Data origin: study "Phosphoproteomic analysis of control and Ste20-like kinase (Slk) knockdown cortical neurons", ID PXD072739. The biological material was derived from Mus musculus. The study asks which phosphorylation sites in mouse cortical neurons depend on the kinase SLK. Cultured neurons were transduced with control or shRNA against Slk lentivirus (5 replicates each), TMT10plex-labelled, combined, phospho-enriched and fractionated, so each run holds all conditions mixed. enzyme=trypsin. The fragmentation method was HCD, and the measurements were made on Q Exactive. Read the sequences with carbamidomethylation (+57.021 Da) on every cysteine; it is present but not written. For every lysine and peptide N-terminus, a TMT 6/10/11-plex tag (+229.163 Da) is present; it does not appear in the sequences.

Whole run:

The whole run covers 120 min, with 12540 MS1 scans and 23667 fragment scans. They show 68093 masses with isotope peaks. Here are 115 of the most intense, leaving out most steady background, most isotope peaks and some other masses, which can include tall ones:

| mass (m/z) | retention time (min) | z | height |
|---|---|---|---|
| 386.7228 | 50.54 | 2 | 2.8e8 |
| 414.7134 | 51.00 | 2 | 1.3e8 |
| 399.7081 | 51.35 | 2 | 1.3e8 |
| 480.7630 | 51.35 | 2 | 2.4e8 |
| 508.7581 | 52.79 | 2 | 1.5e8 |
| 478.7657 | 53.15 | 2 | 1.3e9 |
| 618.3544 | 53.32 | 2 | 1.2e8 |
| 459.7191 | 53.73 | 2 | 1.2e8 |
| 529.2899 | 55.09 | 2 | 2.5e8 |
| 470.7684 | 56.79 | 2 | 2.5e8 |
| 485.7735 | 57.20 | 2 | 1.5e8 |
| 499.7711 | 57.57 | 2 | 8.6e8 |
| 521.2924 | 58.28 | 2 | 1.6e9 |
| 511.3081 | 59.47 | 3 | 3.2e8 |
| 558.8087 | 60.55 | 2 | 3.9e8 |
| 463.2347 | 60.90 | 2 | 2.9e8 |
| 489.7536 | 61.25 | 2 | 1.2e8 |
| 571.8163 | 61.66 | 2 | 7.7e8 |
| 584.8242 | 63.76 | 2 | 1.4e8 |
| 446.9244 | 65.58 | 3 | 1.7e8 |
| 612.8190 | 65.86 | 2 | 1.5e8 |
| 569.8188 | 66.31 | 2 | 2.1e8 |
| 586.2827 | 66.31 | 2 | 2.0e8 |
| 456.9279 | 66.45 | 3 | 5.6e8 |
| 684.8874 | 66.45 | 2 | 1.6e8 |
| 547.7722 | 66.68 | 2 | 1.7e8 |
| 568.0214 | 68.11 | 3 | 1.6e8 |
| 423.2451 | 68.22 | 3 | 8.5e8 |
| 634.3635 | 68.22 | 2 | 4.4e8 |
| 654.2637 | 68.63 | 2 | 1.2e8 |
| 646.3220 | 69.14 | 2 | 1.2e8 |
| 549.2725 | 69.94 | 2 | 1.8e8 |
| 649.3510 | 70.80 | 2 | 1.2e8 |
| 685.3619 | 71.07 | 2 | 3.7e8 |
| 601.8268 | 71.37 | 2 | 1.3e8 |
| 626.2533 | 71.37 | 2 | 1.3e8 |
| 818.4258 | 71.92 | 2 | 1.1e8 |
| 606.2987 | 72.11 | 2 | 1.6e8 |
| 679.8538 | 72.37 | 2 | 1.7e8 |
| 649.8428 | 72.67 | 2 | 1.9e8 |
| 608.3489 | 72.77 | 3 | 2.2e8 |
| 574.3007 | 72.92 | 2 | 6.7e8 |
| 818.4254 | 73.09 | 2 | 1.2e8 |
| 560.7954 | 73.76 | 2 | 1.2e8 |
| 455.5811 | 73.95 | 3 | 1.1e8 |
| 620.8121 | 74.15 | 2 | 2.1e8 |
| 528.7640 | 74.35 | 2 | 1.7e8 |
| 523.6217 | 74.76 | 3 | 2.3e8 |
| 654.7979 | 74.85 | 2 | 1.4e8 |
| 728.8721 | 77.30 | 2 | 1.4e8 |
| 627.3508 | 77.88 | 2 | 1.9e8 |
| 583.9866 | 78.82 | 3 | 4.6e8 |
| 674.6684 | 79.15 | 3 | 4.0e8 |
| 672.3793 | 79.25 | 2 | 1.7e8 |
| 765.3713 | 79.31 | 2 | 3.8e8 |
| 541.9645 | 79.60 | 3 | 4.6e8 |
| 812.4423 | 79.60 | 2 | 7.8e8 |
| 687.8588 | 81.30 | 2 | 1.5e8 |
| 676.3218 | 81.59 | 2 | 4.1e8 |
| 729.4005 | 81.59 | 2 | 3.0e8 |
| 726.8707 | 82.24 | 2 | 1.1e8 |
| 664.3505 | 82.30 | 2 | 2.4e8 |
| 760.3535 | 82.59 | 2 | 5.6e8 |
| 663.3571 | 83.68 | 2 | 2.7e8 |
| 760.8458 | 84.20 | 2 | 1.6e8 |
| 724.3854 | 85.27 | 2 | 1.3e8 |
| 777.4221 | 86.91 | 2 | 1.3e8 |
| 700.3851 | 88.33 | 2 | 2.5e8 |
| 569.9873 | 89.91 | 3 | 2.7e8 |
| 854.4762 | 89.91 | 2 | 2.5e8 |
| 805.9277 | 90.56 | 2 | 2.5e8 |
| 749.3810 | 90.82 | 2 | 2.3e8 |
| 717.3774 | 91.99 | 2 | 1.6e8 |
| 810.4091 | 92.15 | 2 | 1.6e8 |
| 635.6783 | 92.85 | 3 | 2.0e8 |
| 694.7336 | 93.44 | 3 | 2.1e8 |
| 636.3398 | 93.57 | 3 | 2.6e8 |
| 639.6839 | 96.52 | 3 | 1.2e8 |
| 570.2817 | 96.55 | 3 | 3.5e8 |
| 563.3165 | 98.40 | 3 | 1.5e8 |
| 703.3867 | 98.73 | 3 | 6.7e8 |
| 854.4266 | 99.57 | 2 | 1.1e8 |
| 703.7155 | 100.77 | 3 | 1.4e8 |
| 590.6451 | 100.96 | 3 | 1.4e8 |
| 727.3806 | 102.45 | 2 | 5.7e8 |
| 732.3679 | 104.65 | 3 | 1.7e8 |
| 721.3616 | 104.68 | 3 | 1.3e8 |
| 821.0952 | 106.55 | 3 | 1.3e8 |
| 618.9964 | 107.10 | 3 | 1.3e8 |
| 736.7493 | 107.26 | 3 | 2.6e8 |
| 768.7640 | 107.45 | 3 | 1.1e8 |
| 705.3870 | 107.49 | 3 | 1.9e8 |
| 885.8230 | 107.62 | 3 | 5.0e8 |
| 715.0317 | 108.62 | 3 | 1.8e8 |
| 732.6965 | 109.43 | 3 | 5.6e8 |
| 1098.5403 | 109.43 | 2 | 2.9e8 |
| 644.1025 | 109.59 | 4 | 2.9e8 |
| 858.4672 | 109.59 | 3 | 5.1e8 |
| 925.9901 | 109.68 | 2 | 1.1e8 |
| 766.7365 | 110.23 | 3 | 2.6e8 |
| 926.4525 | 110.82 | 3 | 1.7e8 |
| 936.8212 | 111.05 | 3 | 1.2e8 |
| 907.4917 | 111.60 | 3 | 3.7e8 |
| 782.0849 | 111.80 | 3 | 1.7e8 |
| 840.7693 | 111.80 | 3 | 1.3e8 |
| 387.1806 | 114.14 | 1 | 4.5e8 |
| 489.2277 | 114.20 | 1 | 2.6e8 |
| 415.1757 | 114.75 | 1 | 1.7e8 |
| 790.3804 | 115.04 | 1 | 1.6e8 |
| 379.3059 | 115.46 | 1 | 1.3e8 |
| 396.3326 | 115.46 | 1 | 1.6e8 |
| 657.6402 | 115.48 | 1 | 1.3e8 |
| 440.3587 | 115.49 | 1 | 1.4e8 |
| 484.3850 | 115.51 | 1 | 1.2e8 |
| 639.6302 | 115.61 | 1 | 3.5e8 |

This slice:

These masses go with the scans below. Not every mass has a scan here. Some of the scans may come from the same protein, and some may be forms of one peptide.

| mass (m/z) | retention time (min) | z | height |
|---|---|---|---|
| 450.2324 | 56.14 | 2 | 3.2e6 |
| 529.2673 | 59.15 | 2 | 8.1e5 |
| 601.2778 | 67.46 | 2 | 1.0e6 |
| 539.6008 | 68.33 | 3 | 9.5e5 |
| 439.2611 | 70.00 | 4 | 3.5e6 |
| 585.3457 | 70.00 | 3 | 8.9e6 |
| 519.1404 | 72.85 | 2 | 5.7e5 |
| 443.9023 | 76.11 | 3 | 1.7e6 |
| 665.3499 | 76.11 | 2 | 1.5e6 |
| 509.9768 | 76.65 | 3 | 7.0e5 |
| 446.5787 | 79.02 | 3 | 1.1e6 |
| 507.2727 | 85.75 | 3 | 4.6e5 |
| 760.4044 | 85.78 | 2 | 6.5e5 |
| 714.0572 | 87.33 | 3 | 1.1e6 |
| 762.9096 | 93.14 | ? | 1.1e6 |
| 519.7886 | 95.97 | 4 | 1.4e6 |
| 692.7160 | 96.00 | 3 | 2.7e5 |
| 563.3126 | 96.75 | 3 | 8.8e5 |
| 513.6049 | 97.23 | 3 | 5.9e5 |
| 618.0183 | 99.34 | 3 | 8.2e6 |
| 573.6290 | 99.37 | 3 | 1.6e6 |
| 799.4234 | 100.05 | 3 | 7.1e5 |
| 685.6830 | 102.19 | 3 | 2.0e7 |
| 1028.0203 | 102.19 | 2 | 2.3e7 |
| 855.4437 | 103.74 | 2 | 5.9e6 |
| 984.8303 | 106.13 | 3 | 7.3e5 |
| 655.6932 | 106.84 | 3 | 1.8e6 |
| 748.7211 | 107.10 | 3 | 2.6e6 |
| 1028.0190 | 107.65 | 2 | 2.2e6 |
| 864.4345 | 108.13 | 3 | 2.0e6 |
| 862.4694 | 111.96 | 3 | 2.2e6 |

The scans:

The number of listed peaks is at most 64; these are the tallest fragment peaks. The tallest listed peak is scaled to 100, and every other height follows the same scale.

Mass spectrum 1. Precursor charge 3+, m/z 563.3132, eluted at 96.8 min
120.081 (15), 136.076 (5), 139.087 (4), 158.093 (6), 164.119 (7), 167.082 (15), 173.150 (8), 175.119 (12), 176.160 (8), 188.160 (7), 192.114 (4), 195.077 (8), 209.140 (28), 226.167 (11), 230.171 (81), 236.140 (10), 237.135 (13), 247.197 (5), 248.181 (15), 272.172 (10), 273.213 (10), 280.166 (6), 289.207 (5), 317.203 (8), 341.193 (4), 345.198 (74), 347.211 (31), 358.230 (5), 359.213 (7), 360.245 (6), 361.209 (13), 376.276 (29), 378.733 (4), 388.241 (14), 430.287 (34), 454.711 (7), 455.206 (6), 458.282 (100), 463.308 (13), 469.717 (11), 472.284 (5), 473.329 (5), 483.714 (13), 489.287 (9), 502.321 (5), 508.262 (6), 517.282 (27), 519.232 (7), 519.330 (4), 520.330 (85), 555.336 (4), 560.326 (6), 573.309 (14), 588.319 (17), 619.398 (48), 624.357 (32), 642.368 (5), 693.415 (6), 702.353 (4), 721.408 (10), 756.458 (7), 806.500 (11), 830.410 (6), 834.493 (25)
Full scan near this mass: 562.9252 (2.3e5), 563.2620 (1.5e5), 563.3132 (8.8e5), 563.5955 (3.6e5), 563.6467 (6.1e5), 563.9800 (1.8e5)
Possible sequences:
  DIPS(ph)PLHVGSK (confidence 99%)
Source protein: Meiosis regulator and mRNA stability factor 1 (Marf1, Q8BJ34)
Annotated peaks: 458.28 is b2; 520.33 is y3; 230.17 is tag ion; 345.20 is b1; 619.40 is y4; 430.29 is a2; 624.36 is b4-H3PO4; 376.28 is y1; 209.14 is internal HV-CO; 834.49 is b6-H3PO4; 463.31 is y2; 237.14 is internal HV; 721.41 is b5-H3PO4; 317.20 is a1; 756.46 is y5; 502.32 is y3-H2O; 555.34 is b3; 378.73 is y5++

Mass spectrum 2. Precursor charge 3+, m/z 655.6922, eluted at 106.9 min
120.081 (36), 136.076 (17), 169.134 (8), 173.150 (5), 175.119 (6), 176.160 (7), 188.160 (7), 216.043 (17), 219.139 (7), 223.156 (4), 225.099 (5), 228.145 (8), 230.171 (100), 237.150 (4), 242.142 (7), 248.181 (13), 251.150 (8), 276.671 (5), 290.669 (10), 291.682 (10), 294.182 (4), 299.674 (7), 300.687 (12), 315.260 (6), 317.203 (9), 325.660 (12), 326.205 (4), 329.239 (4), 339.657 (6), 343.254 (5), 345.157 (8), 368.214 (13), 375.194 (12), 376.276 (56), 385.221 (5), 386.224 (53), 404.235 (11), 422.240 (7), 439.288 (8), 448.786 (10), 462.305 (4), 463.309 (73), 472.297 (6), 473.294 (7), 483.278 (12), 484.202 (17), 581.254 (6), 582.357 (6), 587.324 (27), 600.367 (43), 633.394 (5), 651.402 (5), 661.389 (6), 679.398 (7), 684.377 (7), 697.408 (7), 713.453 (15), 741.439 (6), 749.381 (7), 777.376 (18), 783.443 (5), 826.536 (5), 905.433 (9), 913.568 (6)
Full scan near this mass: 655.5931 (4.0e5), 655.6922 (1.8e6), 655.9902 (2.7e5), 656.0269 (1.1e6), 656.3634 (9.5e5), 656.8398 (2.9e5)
Possible sequences:
  SS(ph)PPVQFSLLHSK (confidence 98%)
Source protein: AP-2 complex subunit alpha-1 (Ap2a1, P17426)
Annotated peaks: 230.17 is tag ion; 463.31 is y2; 376.28 is y1; 386.22 is b2-H3PO4; 600.37 is y3; 120.08 is immonium F; 777.38 is b5; 484.20 is b2; 713.45 is y4; 300.69 is y3++; 483.28 is b3-H3PO4; 291.68 is y3-H2O++; 317.20 is b1; 905.43 is b6; 251.15 is internal LH; 679.40 is b5-H3PO4; 422.24 is internal PPVQ; 749.38 is a5; 581.25 is b3; 582.36 is y3-H2O; 741.44 is y11++; 913.57 is y6; 225.10 is internal HS; 826.54 is y5; 223.16 is y2-H2O++; 294.18 is internal PPV

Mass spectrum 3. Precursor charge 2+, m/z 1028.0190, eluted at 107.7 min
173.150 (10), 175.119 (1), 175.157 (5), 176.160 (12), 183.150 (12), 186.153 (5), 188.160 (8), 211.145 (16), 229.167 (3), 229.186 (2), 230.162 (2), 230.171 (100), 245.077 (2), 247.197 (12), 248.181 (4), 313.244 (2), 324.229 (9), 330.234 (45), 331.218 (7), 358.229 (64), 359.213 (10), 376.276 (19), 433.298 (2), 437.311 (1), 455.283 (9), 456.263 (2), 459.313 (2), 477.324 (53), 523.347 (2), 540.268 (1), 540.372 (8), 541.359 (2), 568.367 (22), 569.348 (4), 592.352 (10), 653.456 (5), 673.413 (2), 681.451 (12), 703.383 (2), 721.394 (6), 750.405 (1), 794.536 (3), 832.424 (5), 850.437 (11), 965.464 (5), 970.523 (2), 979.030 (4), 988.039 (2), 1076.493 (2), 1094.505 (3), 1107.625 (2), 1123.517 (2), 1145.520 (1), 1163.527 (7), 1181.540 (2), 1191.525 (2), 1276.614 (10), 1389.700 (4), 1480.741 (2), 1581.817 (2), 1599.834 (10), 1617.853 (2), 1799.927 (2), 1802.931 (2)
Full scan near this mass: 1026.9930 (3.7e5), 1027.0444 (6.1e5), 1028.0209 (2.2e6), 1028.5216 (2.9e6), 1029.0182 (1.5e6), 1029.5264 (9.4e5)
Possible sequences:
  QPLLLS(ph)EDEEDTK (confidence 99%)
Source protein: Eukaryotic translation initiation factor 3 subunit C (Eif3c, Q8R1B4)
Annotated peaks: 230.17 is tag ion; 358.23 is b1; 477.32 is y2; 330.23 is a1; 568.37 is b3; 376.28 is y1; 211.15 is internal PL; 681.45 is b4; 183.15 is internal PL-CO; 850.44 is y5; 1599.83 is y12-H3PO4; 1276.61 is y9-H3PO4; 592.35 is y3; 324.23 is internal PLL; 455.28 is b2; 540.37 is a3; 1163.53 is y8-H3PO4; 721.39 is y4; 965.46 is y6; 653.46 is a4; 832.42 is y5-H2O; 979.03 is parent-H3PO4++; 1389.70 is y10-H3PO4; 794.54 is b5; 1094.51 is y7; 703.38 is y4-H2O; 1480.74 is b11-H3PO4; 1107.63 is b8-H3PO4; 1076.49 is y7-H2O; 459.31 is y2-H2O; 245.08 is internal ED; 437.31 is internal PLLL

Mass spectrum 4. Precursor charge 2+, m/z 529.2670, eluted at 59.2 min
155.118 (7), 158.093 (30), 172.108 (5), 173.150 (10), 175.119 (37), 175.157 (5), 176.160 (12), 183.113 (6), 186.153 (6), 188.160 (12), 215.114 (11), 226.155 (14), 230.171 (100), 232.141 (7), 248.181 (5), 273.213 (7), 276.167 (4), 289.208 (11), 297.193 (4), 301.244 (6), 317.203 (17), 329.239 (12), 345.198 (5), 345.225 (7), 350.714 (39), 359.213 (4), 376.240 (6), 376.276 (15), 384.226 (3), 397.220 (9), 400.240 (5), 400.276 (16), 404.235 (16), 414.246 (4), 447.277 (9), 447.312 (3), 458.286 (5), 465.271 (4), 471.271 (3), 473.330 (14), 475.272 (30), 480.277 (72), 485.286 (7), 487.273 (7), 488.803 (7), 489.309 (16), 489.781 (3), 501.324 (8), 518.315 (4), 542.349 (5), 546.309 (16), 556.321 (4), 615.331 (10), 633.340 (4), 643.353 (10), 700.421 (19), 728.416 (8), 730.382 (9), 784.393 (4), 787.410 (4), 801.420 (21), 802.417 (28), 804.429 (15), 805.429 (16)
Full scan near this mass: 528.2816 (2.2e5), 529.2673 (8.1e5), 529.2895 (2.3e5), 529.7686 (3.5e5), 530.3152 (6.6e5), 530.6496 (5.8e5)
Possible sequences:
  SSAAS(ph)LGR (confidence 99%)
Source protein: Arf-GAP with GTPase, ANK repeat and PH domain-containing protein 2 (Agap2, Q3UHD9)
Annotated peaks: 230.17 is tag ion; 480.28 is parent-H3PO4++; 175.12 is y1; 475.27 is b3; 158.09 is y1-NH3; 317.20 is b1; 404.24 is b2; 546.31 is b4; 289.21 is a1; 215.11 is y2-NH3; 643.35 is y7-H3PO4; 615.33 is b5-H3PO4; 447.28 is a3; 728.42 is b6-H3PO4; 345.23 is y3; 485.29 is y5-H3PO4; 232.14 is y2; 376.24 is a2; 414.25 is y4-H3PO4; 556.32 is y6-H3PO4; 518.32 is a4

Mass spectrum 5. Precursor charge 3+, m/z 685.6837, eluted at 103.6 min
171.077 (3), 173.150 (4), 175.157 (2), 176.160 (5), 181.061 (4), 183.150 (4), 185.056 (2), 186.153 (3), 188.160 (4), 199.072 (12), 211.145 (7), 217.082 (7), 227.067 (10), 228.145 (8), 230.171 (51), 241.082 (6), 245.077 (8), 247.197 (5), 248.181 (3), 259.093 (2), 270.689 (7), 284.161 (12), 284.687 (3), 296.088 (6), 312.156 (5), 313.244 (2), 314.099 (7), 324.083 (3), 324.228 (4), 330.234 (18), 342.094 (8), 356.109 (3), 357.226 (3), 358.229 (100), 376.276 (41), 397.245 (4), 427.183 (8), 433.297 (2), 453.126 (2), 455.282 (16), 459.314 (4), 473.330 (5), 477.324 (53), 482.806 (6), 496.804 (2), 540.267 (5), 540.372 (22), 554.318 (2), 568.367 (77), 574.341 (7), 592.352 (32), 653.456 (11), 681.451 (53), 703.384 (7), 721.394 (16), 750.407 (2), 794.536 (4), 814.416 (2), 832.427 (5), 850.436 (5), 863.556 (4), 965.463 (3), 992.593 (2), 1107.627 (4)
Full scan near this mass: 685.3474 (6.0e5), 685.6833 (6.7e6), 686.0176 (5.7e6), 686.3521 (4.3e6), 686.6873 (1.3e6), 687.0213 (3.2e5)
The same neutral mass as scan 3, in a different charge state, but 4 min earlier. The peaks in common include that scan's b4, b5, y1, y2, y3, y4, y5 and y6.
Possible sequences:
  QPLLLS(ph)EDEEDTK (confidence 99%)
Source protein: Eukaryotic translation initiation factor 3 subunit C (Eif3c, Q8R1B4)
Annotated peaks: 358.23 is b1; 568.37 is b3; 681.45 is b4; 477.32 is y2; 230.17 is tag ion; 376.28 is y1; 592.35 is y3; 540.37 is a3; 330.23 is a1; 455.28 is b2; 721.39 is y4; 199.07 is internal DT-H2O; 653.46 is a4; 227.07 is internal ED-H2O; 245.08 is internal ED; 703.38 is y4-H2O; 574.34 is y3-H2O; 217.08 is internal DT; 211.15 is internal PL; 241.08 is internal EE-H2O; 832.43 is y5-H2O; 850.44 is y5; 183.15 is internal PL-CO; 459.31 is y2-H2O; 794.54 is b5; 863.56 is b6-H3PO4; 1107.63 is b8-H3PO4; 324.23 is internal PLL; 965.46 is y6; 259.09 is internal EE; 992.59 is b7-H3PO4

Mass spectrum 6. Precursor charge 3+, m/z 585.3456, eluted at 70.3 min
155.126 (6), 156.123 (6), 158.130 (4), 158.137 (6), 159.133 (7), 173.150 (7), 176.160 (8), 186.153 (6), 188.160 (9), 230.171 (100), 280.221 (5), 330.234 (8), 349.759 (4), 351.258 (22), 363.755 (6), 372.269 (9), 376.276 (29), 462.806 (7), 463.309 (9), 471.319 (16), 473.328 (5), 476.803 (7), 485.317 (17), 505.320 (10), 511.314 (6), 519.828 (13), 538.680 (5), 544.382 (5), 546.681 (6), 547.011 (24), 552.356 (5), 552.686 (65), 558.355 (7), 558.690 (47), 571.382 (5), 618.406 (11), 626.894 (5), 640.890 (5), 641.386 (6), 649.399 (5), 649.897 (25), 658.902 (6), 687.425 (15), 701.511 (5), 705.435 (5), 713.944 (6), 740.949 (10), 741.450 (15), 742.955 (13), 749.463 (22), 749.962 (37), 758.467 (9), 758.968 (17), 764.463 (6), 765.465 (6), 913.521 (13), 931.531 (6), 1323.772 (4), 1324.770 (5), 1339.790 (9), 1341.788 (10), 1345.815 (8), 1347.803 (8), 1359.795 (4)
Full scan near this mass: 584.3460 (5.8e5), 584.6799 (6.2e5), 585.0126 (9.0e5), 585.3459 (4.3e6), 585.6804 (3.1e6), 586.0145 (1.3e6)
Possible sequences:
  KRPES(ph)LEK (confidence 90%)
Source protein: RNA-binding protein 12B-A (Rbm12b1, Q80YR9) (or a close relative)
Annotated peaks: 230.17 is tag ion; 552.69 is parent-H3PO4+++; 376.28 is y1; 485.32 is b4++; 687.43 is y4-H3PO4; 913.52 is y6-H3PO4; 519.83 is b5-H3PO4++; 618.41 is y3; 505.32 is y2; 372.27 is b2++; 476.80 is b4-NH3++; 363.76 is b2-NH3++; 641.39 is b7-H3PO4++ isotope; 640.89 is b7-H3PO4++

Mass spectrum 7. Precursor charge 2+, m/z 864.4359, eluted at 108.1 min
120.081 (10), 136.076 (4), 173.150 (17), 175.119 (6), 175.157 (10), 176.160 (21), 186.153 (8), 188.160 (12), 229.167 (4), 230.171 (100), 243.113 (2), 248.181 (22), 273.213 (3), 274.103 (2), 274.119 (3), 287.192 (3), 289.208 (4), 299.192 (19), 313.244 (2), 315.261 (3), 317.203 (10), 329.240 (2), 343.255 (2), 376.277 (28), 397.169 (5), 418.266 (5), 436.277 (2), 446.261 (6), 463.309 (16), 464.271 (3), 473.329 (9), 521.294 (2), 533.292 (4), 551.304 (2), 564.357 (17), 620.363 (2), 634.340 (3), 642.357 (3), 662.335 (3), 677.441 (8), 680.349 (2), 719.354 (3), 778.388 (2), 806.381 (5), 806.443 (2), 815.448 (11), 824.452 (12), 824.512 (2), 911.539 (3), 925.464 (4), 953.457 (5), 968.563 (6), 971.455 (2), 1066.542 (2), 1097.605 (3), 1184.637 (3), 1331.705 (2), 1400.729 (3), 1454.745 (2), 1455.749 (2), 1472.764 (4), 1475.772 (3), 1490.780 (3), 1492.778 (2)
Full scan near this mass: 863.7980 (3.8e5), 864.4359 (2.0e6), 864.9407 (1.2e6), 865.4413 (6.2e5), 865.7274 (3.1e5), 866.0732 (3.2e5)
Possible sequences:
  S(ph)FSEGSFLTSK (confidence 98%)
Source protein: Oxysterol-binding protein 2 (Osbp2, Q5QNQ6)
Annotated peaks: 230.17 is tag ion; 376.28 is y1; 564.36 is y3; 463.31 is y2; 815.45 is parent-H3PO4++; 120.08 is immonium F; 677.44 is y4; 968.56 is y7; 446.26 is b2-H3PO4; 397.17 is b1; 953.46 is b7-H3PO4; 533.29 is b3-H3PO4; 662.34 is b4-H3PO4; 1184.64 is y9; 911.54 is y6; 719.35 is b5-H3PO4; 1097.61 is y8; 824.51 is y5; 1331.71 is y10; 274.10 is internal SEG; 1066.54 is b8-H3PO4

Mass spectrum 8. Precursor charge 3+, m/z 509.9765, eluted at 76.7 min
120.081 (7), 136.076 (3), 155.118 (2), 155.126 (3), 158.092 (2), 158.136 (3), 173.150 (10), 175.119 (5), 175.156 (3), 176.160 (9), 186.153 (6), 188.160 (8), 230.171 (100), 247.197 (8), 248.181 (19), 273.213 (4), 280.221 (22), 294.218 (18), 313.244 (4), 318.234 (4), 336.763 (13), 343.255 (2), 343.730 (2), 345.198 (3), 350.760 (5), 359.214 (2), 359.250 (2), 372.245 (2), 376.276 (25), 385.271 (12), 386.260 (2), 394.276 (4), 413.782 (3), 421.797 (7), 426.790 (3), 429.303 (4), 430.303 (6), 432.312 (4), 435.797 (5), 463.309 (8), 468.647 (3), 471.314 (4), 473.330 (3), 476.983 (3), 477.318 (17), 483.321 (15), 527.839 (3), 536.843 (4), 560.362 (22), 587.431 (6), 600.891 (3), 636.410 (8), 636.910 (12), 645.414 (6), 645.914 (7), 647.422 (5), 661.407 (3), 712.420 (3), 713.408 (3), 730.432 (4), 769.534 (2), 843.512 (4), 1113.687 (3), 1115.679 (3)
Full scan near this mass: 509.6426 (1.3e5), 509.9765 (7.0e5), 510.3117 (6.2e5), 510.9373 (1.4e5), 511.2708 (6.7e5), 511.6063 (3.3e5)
Possible sequences:
  KLS(ph)TPSK (confidence 85%)
  KLST(ph)PSK (confidence 10%)
Source protein: Arf-GAP with GTPase, ANK repeat and PH domain-containing protein 2 (Agap2, Q3UHD9)
Annotated peaks for the leading candidate: 230.17 is tag ion; 376.28 is y1; 560.36 is y3; 294.22 is b1++; 477.32 is parent-H3PO4+++; 385.27 is b3-H3PO4++; 463.31 is y2; 587.43 is b1; 435.80 is b4-H3PO4++; 350.76 is b2++; 843.51 is y6-H3PO4; 730.43 is y5-H3PO4; 527.84 is b6-H3PO4++; 661.41 is y4; 359.25 is y1-NH3; 769.53 is b3-H3PO4

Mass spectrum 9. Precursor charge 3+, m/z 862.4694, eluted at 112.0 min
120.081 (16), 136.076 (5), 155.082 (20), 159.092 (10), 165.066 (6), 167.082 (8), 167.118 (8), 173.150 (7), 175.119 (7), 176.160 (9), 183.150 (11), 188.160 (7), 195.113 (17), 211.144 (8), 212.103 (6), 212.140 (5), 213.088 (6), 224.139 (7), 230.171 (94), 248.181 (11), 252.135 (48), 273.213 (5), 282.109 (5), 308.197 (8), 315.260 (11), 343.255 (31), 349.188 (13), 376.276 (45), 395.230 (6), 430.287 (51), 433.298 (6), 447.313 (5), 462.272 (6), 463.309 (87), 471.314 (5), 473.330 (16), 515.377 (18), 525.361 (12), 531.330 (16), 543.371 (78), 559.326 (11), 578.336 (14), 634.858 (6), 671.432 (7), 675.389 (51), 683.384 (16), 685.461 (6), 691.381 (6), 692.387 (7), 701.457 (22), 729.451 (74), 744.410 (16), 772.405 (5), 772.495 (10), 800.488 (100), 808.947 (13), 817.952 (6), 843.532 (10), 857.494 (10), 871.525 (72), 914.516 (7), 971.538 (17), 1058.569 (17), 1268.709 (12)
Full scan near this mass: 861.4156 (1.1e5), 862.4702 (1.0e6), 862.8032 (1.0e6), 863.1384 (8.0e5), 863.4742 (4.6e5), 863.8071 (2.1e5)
Possible sequences:
  LSLWAAPPGPPLSGGLS(ph)PDSK (confidence 99%)
Source protein: Arf-GAP with GTPase, ANK repeat and PH domain-containing protein 2 (Agap2, Q3UHD9)
Annotated peaks: 800.49 is b5; 230.17 is tag ion; 463.31 is y2; 543.37 is b3; 729.45 is b4; 871.53 is b6; 675.39 is y4; 430.29 is b2; 252.14 is internal PPG; 376.28 is y1; 343.26 is b1; 701.46 is a4; 155.08 is internal PG; 515.38 is a3; 195.11 is internal PP; 1058.57 is y9-H3PO4; 971.54 is y8-H3PO4; 683.38 is y12-H3PO4++; 744.41 is y5-H3PO4; 578.34 is y3; 349.19 is internal PPGP; 808.95 is y15-H3PO4++; 525.36 is b3-H2O; 1268.71 is y11-H3PO4; 315.26 is a1; 183.15 is internal PL-CO; 559.33 is internal PPGPPL; 843.53 is a6; 857.49 is y6-H3PO4; 772.50 is a5; 159.09 is immonium W; 167.12 is internal PP-CO; 308.20 is internal PPL; 211.14 is internal PL; 914.52 is y7-H3PO4; 395.23 is internal PPLS; 213.09 is internal PD; 462.27 is internal PGPPL; 634.86 is y11-H3PO4++

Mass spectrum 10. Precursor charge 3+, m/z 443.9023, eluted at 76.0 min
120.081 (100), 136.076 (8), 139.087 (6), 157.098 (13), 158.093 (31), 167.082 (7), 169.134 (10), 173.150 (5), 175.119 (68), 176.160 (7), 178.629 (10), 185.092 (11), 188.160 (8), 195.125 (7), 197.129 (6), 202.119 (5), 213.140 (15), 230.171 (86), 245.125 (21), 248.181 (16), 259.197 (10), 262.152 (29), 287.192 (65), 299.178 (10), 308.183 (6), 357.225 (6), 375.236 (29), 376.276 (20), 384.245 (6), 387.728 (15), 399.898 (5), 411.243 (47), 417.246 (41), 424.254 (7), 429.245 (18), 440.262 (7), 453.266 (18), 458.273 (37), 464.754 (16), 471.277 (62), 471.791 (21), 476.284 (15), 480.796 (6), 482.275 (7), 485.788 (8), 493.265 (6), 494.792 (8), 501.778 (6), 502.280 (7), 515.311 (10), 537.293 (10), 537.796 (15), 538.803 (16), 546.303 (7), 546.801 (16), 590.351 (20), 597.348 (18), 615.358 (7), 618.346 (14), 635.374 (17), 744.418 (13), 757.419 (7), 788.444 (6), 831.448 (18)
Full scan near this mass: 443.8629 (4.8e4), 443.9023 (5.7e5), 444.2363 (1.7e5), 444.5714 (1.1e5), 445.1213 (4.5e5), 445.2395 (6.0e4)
Possible sequences:
  GPSFRT(ph)LSR (confidence 95%)
Source protein: Myotubularin-related protein 5 (Sbf1, Q6ZPE2)
Annotated peaks: 120.08 is immonium F; 230.17 is tag ion; 175.12 is y1; 287.19 is b1; 471.28 is b3; 411.24 is parent-H3PO4+++; 458.27 is y4-H3PO4; 158.09 is y1-NH3; 375.24 is y3; 262.15 is y2; 245.13 is y2-NH3; 590.35 is a4; 429.25 is b6-H3PO4++; 453.27 is b3-H2O; 387.73 is b5++; 618.35 is b4; 157.10 is internal PS-CO; 185.09 is internal PS; 259.20 is a1; 485.79 is b7-H3PO4++; 167.08 is internal PS-H2O; 757.42 is b5-NH3; 384.25 is b2; 357.23 is y3-H2O

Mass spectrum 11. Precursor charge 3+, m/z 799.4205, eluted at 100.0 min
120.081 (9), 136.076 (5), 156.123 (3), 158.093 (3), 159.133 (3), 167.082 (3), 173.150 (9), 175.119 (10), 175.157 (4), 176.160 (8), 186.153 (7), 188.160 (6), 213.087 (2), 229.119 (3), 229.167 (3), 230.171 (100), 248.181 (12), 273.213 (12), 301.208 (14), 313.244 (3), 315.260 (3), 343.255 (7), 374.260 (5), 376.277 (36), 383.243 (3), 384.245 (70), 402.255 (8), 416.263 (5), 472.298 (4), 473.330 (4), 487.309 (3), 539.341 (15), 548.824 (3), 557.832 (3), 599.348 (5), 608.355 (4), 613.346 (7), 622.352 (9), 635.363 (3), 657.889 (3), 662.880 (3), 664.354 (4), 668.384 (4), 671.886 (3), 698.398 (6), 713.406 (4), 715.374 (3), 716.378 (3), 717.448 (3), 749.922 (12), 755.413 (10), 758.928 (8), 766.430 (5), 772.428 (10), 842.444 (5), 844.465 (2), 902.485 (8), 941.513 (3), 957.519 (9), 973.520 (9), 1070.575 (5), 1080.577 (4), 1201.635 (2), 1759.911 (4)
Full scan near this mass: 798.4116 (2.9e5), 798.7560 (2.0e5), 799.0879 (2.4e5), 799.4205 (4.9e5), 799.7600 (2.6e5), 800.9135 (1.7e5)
Possible sequences: no peptide assigned

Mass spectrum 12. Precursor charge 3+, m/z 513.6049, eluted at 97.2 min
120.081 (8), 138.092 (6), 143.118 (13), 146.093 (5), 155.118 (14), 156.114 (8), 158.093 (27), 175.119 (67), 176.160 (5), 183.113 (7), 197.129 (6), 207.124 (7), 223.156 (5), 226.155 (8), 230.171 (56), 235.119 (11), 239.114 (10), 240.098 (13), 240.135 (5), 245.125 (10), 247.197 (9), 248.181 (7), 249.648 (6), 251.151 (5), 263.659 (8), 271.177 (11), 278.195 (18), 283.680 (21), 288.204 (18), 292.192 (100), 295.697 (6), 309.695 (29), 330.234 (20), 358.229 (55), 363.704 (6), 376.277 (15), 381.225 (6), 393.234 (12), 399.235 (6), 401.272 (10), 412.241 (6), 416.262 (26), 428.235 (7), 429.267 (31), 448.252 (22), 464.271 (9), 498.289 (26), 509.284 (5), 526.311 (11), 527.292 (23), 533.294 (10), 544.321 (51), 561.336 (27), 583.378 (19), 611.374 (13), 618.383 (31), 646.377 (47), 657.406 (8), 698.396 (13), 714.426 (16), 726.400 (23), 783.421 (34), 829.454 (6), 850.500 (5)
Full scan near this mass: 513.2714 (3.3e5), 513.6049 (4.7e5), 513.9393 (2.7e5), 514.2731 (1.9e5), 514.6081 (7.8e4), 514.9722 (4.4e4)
Possible sequences:
  YAS(ph)LPHISVSR (confidence 99%)
Source protein: Adenomatous polyposis coli protein 2 (Apc2, Q9Z1K7)
Annotated peaks: 175.12 is y1; 230.17 is tag ion; 646.38 is b4-H3PO4; 158.09 is y1-NH3; 561.34 is y5; 448.25 is y4; 698.40 is y6; 393.23 is b1; 533.29 is b3-H3PO4; 245.13 is y2-NH3; 464.27 is b2
Likely also present: QAS(ph)LDGLQQLR (3+), giving 288.20 is y2; 416.26 is y3; 429.27 is b2; 544.32 is y4; 657.41 is y5; 714.43 is y6; 829.45 is y7

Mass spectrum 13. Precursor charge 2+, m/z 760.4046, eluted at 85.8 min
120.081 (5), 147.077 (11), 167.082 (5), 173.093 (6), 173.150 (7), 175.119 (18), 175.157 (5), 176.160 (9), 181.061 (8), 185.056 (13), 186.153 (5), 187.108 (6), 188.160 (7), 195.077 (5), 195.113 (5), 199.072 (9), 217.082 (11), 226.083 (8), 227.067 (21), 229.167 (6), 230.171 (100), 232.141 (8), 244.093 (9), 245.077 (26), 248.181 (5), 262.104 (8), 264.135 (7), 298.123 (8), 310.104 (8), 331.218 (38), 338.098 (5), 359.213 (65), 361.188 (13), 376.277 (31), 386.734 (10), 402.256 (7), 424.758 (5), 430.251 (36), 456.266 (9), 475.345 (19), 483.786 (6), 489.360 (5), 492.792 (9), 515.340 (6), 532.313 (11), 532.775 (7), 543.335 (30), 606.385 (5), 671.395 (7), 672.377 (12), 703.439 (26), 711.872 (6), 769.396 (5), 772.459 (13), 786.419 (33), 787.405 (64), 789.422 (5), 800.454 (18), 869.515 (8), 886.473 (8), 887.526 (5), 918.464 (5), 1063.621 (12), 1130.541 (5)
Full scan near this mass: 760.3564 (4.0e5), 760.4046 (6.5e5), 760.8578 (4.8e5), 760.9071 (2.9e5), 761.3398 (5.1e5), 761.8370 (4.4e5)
Possible sequences:
  EPPPS(ph)PMVK (confidence 99%)
Source protein: Arf-GAP with GTPase, ANK repeat and PH domain-containing protein 2 (Agap2, Q3UHD9)
Annotated peaks: 230.17 is tag ion; 359.21 is b1; 331.22 is a1; 376.28 is y1; 703.44 is y4; 475.35 is y2; 772.46 is y5-H3PO4; 1063.62 is y8-H3PO4; 532.31 is y8-H3PO4++; 386.73 is y5-H3PO4++; 456.27 is b2; 869.52 is y6-H3PO4; 532.78 is y7++; 483.79 is y7-H3PO4++; 606.39 is y3

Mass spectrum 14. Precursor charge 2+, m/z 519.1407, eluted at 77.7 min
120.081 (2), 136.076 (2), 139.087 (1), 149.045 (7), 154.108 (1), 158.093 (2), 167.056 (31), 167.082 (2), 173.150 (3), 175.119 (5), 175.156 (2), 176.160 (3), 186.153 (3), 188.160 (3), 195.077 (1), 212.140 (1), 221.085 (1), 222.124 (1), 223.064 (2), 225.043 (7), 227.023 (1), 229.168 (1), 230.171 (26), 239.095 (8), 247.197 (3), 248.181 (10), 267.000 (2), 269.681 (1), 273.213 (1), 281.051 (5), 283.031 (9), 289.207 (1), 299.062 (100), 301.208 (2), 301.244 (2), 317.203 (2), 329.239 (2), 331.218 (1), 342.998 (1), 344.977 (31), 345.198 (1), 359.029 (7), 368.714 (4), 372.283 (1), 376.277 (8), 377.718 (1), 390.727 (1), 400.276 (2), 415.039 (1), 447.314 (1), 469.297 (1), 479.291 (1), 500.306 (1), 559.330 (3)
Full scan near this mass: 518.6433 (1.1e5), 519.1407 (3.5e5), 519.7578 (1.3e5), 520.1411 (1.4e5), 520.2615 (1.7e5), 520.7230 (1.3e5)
Possible sequences: not identified

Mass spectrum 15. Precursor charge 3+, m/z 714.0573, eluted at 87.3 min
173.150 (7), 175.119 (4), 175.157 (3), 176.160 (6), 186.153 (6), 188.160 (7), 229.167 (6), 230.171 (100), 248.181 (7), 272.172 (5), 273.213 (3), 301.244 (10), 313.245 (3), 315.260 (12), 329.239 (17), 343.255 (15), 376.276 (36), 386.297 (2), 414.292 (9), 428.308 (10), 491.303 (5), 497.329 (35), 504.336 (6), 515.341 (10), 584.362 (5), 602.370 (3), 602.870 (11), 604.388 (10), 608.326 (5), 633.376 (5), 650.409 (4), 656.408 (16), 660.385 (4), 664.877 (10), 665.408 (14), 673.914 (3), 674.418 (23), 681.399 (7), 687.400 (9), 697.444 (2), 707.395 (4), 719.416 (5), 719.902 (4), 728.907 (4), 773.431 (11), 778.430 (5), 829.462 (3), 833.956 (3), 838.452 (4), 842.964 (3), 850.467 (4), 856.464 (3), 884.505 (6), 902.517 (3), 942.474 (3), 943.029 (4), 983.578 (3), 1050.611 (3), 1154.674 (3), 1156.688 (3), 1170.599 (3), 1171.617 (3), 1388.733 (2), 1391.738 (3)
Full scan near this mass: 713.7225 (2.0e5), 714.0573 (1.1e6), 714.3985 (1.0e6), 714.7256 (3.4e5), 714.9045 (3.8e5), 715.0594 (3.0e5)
Possible sequences:
  LAT(ph)PEDKQDIDK (confidence 99%)
Source protein: Septin-5 (Septin5, Q9Z2Q6)
Annotated peaks: 230.17 is tag ion; 376.28 is y1; 497.33 is b3-H3PO4; 343.26 is b1; 315.26 is a1; 602.87 is y6++; 773.43 is y9++; 604.39 is y3; 414.29 is b2; 681.40 is parent-H3PO4+++; 491.30 is y2; 719.42 is y4; 838.45 is b6-H3PO4; 719.90 is b9-H3PO4++; 660.39 is y7++; 850.47 is y11-H3PO4++; 829.46 is y5-H2O; 942.47 is internal PEDKQD; 833.96 is b11-H3PO4++; 386.30 is a2

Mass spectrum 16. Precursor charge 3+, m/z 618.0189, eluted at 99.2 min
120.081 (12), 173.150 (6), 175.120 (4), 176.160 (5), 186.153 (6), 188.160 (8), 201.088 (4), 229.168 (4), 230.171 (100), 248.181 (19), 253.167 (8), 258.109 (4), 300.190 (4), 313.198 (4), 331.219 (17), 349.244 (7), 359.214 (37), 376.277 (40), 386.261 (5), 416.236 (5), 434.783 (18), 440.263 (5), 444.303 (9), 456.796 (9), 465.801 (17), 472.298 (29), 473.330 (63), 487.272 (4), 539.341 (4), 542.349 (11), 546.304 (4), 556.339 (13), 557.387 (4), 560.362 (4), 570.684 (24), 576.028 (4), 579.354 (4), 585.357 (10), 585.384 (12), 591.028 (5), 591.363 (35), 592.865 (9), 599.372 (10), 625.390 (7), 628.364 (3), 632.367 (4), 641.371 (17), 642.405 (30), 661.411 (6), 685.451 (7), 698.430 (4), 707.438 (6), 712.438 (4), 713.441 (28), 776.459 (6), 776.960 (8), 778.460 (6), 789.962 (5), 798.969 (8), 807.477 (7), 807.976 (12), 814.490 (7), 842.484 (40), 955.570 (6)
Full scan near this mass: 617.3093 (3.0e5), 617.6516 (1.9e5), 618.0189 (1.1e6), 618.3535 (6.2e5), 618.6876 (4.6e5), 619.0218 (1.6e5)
Possible sequences:
  ELLGAELRTS(ph)PK (confidence 50%)
  ELLGAELRT(ph)SPK (confidence 45%)
Source protein: Arf-GAP with GTPase, ANK repeat and PH domain-containing protein 2 (Agap2, Q3UHD9)
Annotated peaks for the leading candidate: 230.17 is tag ion; 473.33 is y2; 842.48 is b6; 376.28 is y1; 359.21 is b1; 642.41 is b4; 472.30 is b2; 713.44 is b5; 331.22 is a1; 641.37 is b10-H3PO4++; 556.34 is b8++; 585.38 is b3; 542.35 is y3-H3PO4; 585.36 is parent-H3PO4+++; 456.80 is y6-H3PO4++; 444.30 is a2; 685.45 is a5; 814.49 is a6; 955.57 is b7; 698.43 is y11-H3PO4++; 557.39 is a3; 201.09 is internal AE; 258.11 is internal GAE

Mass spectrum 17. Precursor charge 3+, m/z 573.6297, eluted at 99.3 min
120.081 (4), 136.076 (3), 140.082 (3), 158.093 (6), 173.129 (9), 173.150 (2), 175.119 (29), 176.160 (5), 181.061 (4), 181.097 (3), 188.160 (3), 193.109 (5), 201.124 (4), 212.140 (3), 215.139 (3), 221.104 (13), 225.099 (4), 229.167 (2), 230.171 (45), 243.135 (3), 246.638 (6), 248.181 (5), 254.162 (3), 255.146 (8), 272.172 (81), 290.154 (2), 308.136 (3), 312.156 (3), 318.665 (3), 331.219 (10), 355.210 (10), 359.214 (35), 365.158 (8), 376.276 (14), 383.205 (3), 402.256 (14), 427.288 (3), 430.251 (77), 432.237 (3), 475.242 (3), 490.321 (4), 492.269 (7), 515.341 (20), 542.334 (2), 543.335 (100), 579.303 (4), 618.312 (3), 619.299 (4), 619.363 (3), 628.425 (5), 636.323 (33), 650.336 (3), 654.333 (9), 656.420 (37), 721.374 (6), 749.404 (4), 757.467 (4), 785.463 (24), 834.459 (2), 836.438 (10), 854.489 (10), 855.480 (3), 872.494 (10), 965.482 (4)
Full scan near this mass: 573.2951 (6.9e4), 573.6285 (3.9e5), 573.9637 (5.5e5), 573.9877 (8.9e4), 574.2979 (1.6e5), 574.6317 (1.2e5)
Possible sequences:
  EALLESLGSHT(ph)PR (confidence 99%)
Source protein: Serine/threonine-protein kinase LMTK2 (Lmtk2, Q3TYD6)
Annotated peaks: 543.34 is b3; 272.17 is y2; 430.25 is b2; 230.17 is tag ion; 656.42 is b4; 359.21 is b1; 636.32 is y6-H3PO4; 175.12 is y1; 785.46 is b5; 515.34 is a3; 402.26 is a2; 854.49 is b6-H2O; 872.49 is b6; 355.21 is y3-H3PO4; 836.44 is y8-H3PO4; 331.22 is a1; 173.13 is internal SL-CO; 255.15 is y2-NH3; 492.27 is y4-H3PO4; 158.09 is y1-NH3; 246.64 is y4-H3PO4++; 628.43 is a4; 225.10 is internal SH; 579.30 is y5-H3PO4; 965.48 is y9-H3PO4; 749.40 is y7-H3PO4; 201.12 is internal SL; 757.47 is a5; 254.16 is y2-H2O; 243.14 is internal LE; 215.14 is internal LE-CO; 318.67 is y6-H3PO4++; 290.15 is y5-H3PO4++

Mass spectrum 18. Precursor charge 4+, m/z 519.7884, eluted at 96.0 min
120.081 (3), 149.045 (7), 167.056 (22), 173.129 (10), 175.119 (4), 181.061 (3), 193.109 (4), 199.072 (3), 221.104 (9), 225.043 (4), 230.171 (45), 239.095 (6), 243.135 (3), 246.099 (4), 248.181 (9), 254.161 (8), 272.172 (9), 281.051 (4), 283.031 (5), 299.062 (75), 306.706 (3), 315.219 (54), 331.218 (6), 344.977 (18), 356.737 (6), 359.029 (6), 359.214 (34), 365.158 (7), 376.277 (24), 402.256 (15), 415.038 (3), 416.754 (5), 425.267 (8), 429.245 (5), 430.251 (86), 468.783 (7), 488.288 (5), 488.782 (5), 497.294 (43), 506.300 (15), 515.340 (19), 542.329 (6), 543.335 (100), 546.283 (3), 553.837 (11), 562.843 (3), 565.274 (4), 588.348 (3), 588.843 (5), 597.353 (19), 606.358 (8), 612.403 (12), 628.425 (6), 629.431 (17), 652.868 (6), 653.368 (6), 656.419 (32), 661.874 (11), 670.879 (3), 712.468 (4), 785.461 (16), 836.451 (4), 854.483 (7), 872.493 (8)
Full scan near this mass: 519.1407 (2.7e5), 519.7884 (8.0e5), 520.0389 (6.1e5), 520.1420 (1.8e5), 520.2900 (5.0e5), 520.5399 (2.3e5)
Compared with scan 17, the neutral mass is about 357.26 Da heavier. The peaks in common include that scan's b1, b2, b3, b4, b5 and b6. Shifted by that mass: that scan's y2 to 629.43 (y3 here).
Possible sequences:
  EALLESLGSHT(ph)PRK (confidence 99%)
Source protein: Serine/threonine-protein kinase LMTK2 (Lmtk2, Q3TYD6)
Annotated peaks: 543.34 is b3; 430.25 is b2; 315.22 is y3++; 230.17 is tag ion; 497.29 is y7-H3PO4++; 359.21 is b1; 656.42 is b4; 376.28 is y1; 515.34 is a3; 597.35 is y9-H3PO4++; 629.43 is y3; 785.46 is b5; 402.26 is a2; 612.40 is y3-NH3; 661.87 is y10-H3PO4++; 553.84 is y8-H3PO4++; 872.49 is b6; 254.16 is internal PR; 425.27 is y5-H3PO4++; 854.48 is b6-H2O; 468.78 is y6-H3PO4++; 356.74 is y4-H3PO4++; 628.43 is a4; 331.22 is a1; 712.47 is y4-H3PO4; 243.14 is internal LE; 546.28 is y7++; 306.71 is y3-NH3++

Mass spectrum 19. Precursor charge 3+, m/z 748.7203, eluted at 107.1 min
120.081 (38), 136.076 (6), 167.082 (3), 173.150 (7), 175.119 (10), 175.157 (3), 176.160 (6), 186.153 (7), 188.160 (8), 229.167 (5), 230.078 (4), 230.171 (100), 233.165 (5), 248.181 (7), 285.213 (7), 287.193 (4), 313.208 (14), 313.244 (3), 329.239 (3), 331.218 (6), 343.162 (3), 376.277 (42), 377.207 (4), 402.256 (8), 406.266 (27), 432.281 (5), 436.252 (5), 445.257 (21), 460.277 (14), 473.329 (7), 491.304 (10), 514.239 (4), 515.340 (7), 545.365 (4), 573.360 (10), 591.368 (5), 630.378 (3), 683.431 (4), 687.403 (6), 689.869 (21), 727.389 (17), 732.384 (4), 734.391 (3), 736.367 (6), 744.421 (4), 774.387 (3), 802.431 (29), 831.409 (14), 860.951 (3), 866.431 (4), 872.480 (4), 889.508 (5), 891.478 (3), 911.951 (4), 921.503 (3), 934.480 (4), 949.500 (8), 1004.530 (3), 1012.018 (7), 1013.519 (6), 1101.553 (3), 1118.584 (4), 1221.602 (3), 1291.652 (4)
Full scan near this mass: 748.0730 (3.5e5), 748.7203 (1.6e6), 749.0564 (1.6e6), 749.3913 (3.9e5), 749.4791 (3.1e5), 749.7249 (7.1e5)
Possible sequences:
  M(ox)FLNDFLNDQNRDK (confidence 99%)
Source protein: Hydroxymethylglutaryl-CoA synthase, cytoplasmic (Hmgcs1, Q8JZK9)
Annotated peaks: 230.17 is tag ion; 376.28 is y1; 120.08 is immonium F; 802.43 is b5-CH4SO; 689.87 is y9++; 445.26 is y5++; 727.39 is parent-CH4SO+++; 460.28 is b2-CH4SO; 491.30 is y2; 573.36 is b3-CH4SO; 949.50 is b6-CH4SO; 687.40 is b4-CH4SO; 889.51 is y5; 436.25 is y5-H2O++; 866.43 is b5; 377.21 is b1; 1291.65 is b9-CH4SO; 1118.58 is y7; 744.42 is y4-NH3; 872.48 is y5-NH3; 514.24 is internal DQNR; 934.48 is y13++; 630.38 is y3-NH3; 343.16 is internal LND; 1101.55 is y7-NH3; 1004.53 is y6; 860.95 is y12++

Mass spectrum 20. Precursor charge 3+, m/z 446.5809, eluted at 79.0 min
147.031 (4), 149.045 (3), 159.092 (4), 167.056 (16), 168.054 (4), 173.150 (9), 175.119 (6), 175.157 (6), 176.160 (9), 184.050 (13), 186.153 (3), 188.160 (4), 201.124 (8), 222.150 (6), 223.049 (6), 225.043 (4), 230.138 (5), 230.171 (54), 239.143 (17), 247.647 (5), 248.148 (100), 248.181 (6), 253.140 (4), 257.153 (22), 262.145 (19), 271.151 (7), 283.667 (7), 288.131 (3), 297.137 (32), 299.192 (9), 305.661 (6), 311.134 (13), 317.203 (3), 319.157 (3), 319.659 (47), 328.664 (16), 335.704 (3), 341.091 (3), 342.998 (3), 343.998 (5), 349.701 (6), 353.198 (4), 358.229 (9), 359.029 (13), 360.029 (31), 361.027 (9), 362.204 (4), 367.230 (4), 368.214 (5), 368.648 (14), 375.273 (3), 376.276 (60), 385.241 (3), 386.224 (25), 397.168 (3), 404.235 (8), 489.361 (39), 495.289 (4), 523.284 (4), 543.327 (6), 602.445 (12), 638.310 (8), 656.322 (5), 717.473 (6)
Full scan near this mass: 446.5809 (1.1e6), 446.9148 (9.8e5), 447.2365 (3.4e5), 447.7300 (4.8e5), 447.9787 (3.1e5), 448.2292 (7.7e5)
Possible sequences:
  S(ph)SHDLLK (confidence 65%)
  SS(ph)HDLLK (confidence 35%)
Source protein: Spliceosome-associated protein CWC27 homolog (Cwc27, Q3TKY6)
Annotated peaks for the leading candidate: 376.28 is y1; 230.17 is tag ion; 319.66 is b4-H3PO4++; 489.36 is y2; 386.22 is b2-H3PO4; 262.15 is b3-H3PO4++; 368.65 is b4++; 311.13 is b3++; 602.45 is y3; 638.31 is b4-H3PO4; 717.47 is y4; 523.28 is b3-H3PO4; 397.17 is b1

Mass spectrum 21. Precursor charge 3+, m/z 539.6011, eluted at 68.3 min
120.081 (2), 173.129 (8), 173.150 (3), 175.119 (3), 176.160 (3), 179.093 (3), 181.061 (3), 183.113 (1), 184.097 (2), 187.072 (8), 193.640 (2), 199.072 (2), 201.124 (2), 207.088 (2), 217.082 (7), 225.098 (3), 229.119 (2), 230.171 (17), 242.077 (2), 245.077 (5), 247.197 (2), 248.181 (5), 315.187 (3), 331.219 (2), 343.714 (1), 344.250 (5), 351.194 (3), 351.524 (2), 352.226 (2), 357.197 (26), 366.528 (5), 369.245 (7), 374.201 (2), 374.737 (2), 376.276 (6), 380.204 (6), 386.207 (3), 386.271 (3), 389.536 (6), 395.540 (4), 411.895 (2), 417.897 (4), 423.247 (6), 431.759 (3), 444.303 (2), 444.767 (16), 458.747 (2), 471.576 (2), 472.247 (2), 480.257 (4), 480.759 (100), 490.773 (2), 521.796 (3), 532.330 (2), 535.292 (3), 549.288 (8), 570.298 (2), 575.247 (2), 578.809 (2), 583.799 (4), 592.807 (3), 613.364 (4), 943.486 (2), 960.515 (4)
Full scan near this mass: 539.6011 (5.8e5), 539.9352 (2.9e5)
Possible sequences:
  RPFTNDHSLDEG (confidence 50%)
  none of these (confidence 50%)
Source protein: Hydroxymethylglutaryl-CoA synthase, cytoplasmic (Hmgcs1, Q8JZK9), if the peptide is right
Annotated peaks: 480.76 is b6++; 230.17 is tag ion; 187.07 is y2-H2O; 549.29 is b7++; 173.13 is internal SL-CO; 217.08 is internal DE-CO; 423.25 is b5++; 245.08 is internal DE; 613.36 is b3-NH3; 960.52 is b6; 583.80 is b8-H2O++; 592.81 is b8++; 386.27 is b1; 225.10 is internal HS; 120.08 is immonium F; 472.25 is b6-NH3++; 201.12 is internal SL; 943.49 is b6-NH3; 193.64 is b1++; 229.12 is internal LD; 207.09 is internal HS-H2O; 575.25 is internal PFTND; 183.11 is internal SL-H2O

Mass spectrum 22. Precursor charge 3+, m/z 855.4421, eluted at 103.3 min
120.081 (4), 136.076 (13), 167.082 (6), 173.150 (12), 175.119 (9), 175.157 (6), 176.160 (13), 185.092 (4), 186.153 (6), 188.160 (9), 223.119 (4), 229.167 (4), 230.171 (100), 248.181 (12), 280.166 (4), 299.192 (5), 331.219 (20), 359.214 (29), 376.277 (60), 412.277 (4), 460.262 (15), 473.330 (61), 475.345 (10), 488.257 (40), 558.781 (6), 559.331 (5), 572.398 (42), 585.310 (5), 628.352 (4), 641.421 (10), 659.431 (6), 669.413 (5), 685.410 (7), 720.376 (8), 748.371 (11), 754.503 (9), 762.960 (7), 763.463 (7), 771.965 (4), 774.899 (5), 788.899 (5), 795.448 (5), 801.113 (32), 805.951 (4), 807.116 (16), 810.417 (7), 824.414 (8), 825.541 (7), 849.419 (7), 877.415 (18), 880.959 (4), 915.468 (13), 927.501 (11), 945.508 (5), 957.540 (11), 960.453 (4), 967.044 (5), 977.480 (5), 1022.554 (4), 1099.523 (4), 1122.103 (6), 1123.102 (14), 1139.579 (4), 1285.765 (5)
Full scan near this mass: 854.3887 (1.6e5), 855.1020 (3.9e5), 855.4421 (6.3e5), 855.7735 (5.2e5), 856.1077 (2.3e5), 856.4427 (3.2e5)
Possible sequences: no peptide assigned

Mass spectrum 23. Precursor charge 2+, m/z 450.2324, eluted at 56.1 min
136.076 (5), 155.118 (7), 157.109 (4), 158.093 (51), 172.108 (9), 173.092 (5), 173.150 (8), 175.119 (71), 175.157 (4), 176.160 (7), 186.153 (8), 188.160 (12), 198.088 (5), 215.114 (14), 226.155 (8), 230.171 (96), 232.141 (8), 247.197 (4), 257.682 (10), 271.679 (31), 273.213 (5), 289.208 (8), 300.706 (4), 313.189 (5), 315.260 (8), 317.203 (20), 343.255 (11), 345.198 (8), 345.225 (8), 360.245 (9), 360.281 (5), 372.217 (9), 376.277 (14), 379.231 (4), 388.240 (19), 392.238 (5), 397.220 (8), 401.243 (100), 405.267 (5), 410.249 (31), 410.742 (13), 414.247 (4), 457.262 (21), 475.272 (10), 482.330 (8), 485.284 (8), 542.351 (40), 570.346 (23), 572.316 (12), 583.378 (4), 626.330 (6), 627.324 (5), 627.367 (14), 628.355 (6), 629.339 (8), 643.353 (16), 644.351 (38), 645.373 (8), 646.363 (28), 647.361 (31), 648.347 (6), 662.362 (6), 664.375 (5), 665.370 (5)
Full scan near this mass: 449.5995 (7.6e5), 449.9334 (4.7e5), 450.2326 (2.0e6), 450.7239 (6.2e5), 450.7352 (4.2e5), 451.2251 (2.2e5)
Possible sequences: none found

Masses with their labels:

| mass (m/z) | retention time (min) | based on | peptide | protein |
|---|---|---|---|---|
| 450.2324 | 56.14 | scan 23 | no label | - |
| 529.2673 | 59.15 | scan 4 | SSAAS(ph)LGR | Agap2 |
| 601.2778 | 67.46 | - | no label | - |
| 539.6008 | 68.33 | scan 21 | RPFTNDHSLDEG (only a guess) | Hmgcs1, if the peptide is right |
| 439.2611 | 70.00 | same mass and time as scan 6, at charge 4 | KRPES(ph)LEK | Rbm12b1 (or a close relative) |
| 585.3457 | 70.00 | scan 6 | KRPES(ph)LEK | Rbm12b1 (or a close relative) |
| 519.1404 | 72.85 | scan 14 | no label | - |
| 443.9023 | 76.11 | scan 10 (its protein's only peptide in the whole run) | GPSFRT(ph)LSR | Sbf1 (rests on one peptide) |
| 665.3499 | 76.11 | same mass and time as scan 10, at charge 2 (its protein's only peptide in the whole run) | GPSFRT(ph)LSR | Sbf1 (rests on one peptide) |
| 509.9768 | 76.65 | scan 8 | KLS(ph)TPSK (site uncertain) | Agap2 |
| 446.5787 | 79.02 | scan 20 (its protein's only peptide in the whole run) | S(ph)SHDLLK (site uncertain) | Cwc27 (rests on one peptide) |
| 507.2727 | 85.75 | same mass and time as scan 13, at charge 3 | EPPPS(ph)PMVK | Agap2 |
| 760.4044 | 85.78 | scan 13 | EPPPS(ph)PMVK | Agap2 |
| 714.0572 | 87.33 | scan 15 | LAT(ph)PEDKQDIDK | Septin5 |
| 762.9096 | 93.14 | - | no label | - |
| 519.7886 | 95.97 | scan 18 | EALLESLGSHT(ph)PRK | Lmtk2 |
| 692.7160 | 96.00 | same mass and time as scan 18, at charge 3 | EALLESLGSHT(ph)PRK | Lmtk2 |
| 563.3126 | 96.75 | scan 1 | DIPS(ph)PLHVGSK | Marf1 |
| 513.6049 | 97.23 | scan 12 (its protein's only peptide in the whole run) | YAS(ph)LPHISVSR | Apc2 (rests on one peptide) |
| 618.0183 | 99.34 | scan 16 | ELLGAELRTS(ph)PK (site uncertain) | Agap2 |
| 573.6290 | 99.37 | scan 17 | EALLESLGSHT(ph)PR | Lmtk2 |
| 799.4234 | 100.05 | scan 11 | no label | - |
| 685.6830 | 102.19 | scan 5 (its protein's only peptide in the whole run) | QPLLLS(ph)EDEEDTK | Eif3c (rests on one peptide) |
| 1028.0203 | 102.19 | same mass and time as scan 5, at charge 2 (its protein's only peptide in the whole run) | QPLLLS(ph)EDEEDTK | Eif3c (rests on one peptide) |
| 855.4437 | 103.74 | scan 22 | no label | - |
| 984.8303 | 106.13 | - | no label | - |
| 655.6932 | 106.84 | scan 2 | SS(ph)PPVQFSLLHSK | Ap2a1 |
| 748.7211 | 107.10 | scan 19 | M(ox)FLNDFLNDQNRDK | Hmgcs1 |
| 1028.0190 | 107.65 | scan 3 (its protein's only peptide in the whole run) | QPLLLS(ph)EDEEDTK | Eif3c (rests on one peptide) |
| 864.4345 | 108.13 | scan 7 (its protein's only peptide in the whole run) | S(ph)FSEGSFLTSK | Osbp2 (rests on one peptide) |
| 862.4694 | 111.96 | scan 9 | LSLWAAPPGPPLSGGLS(ph)PDSK | Agap2 |

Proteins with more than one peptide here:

- Scans 4, 8, 9, 13 and 16: 5 peptides of Arf-GAP with GTPase, ANK repeat and PH domain-containing protein 2 (Agap2, Q3UHD9). These scans cover residues 112-132, 373-384, 817-825, 831-837 and 1171-1178 of its 1186 residues.
- Scans 17 and 18: 2 peptides of Serine/threonine-protein kinase LMTK2 (Lmtk2, Q3TYD6). These scans cover residues 976-989 of its 1471 residues.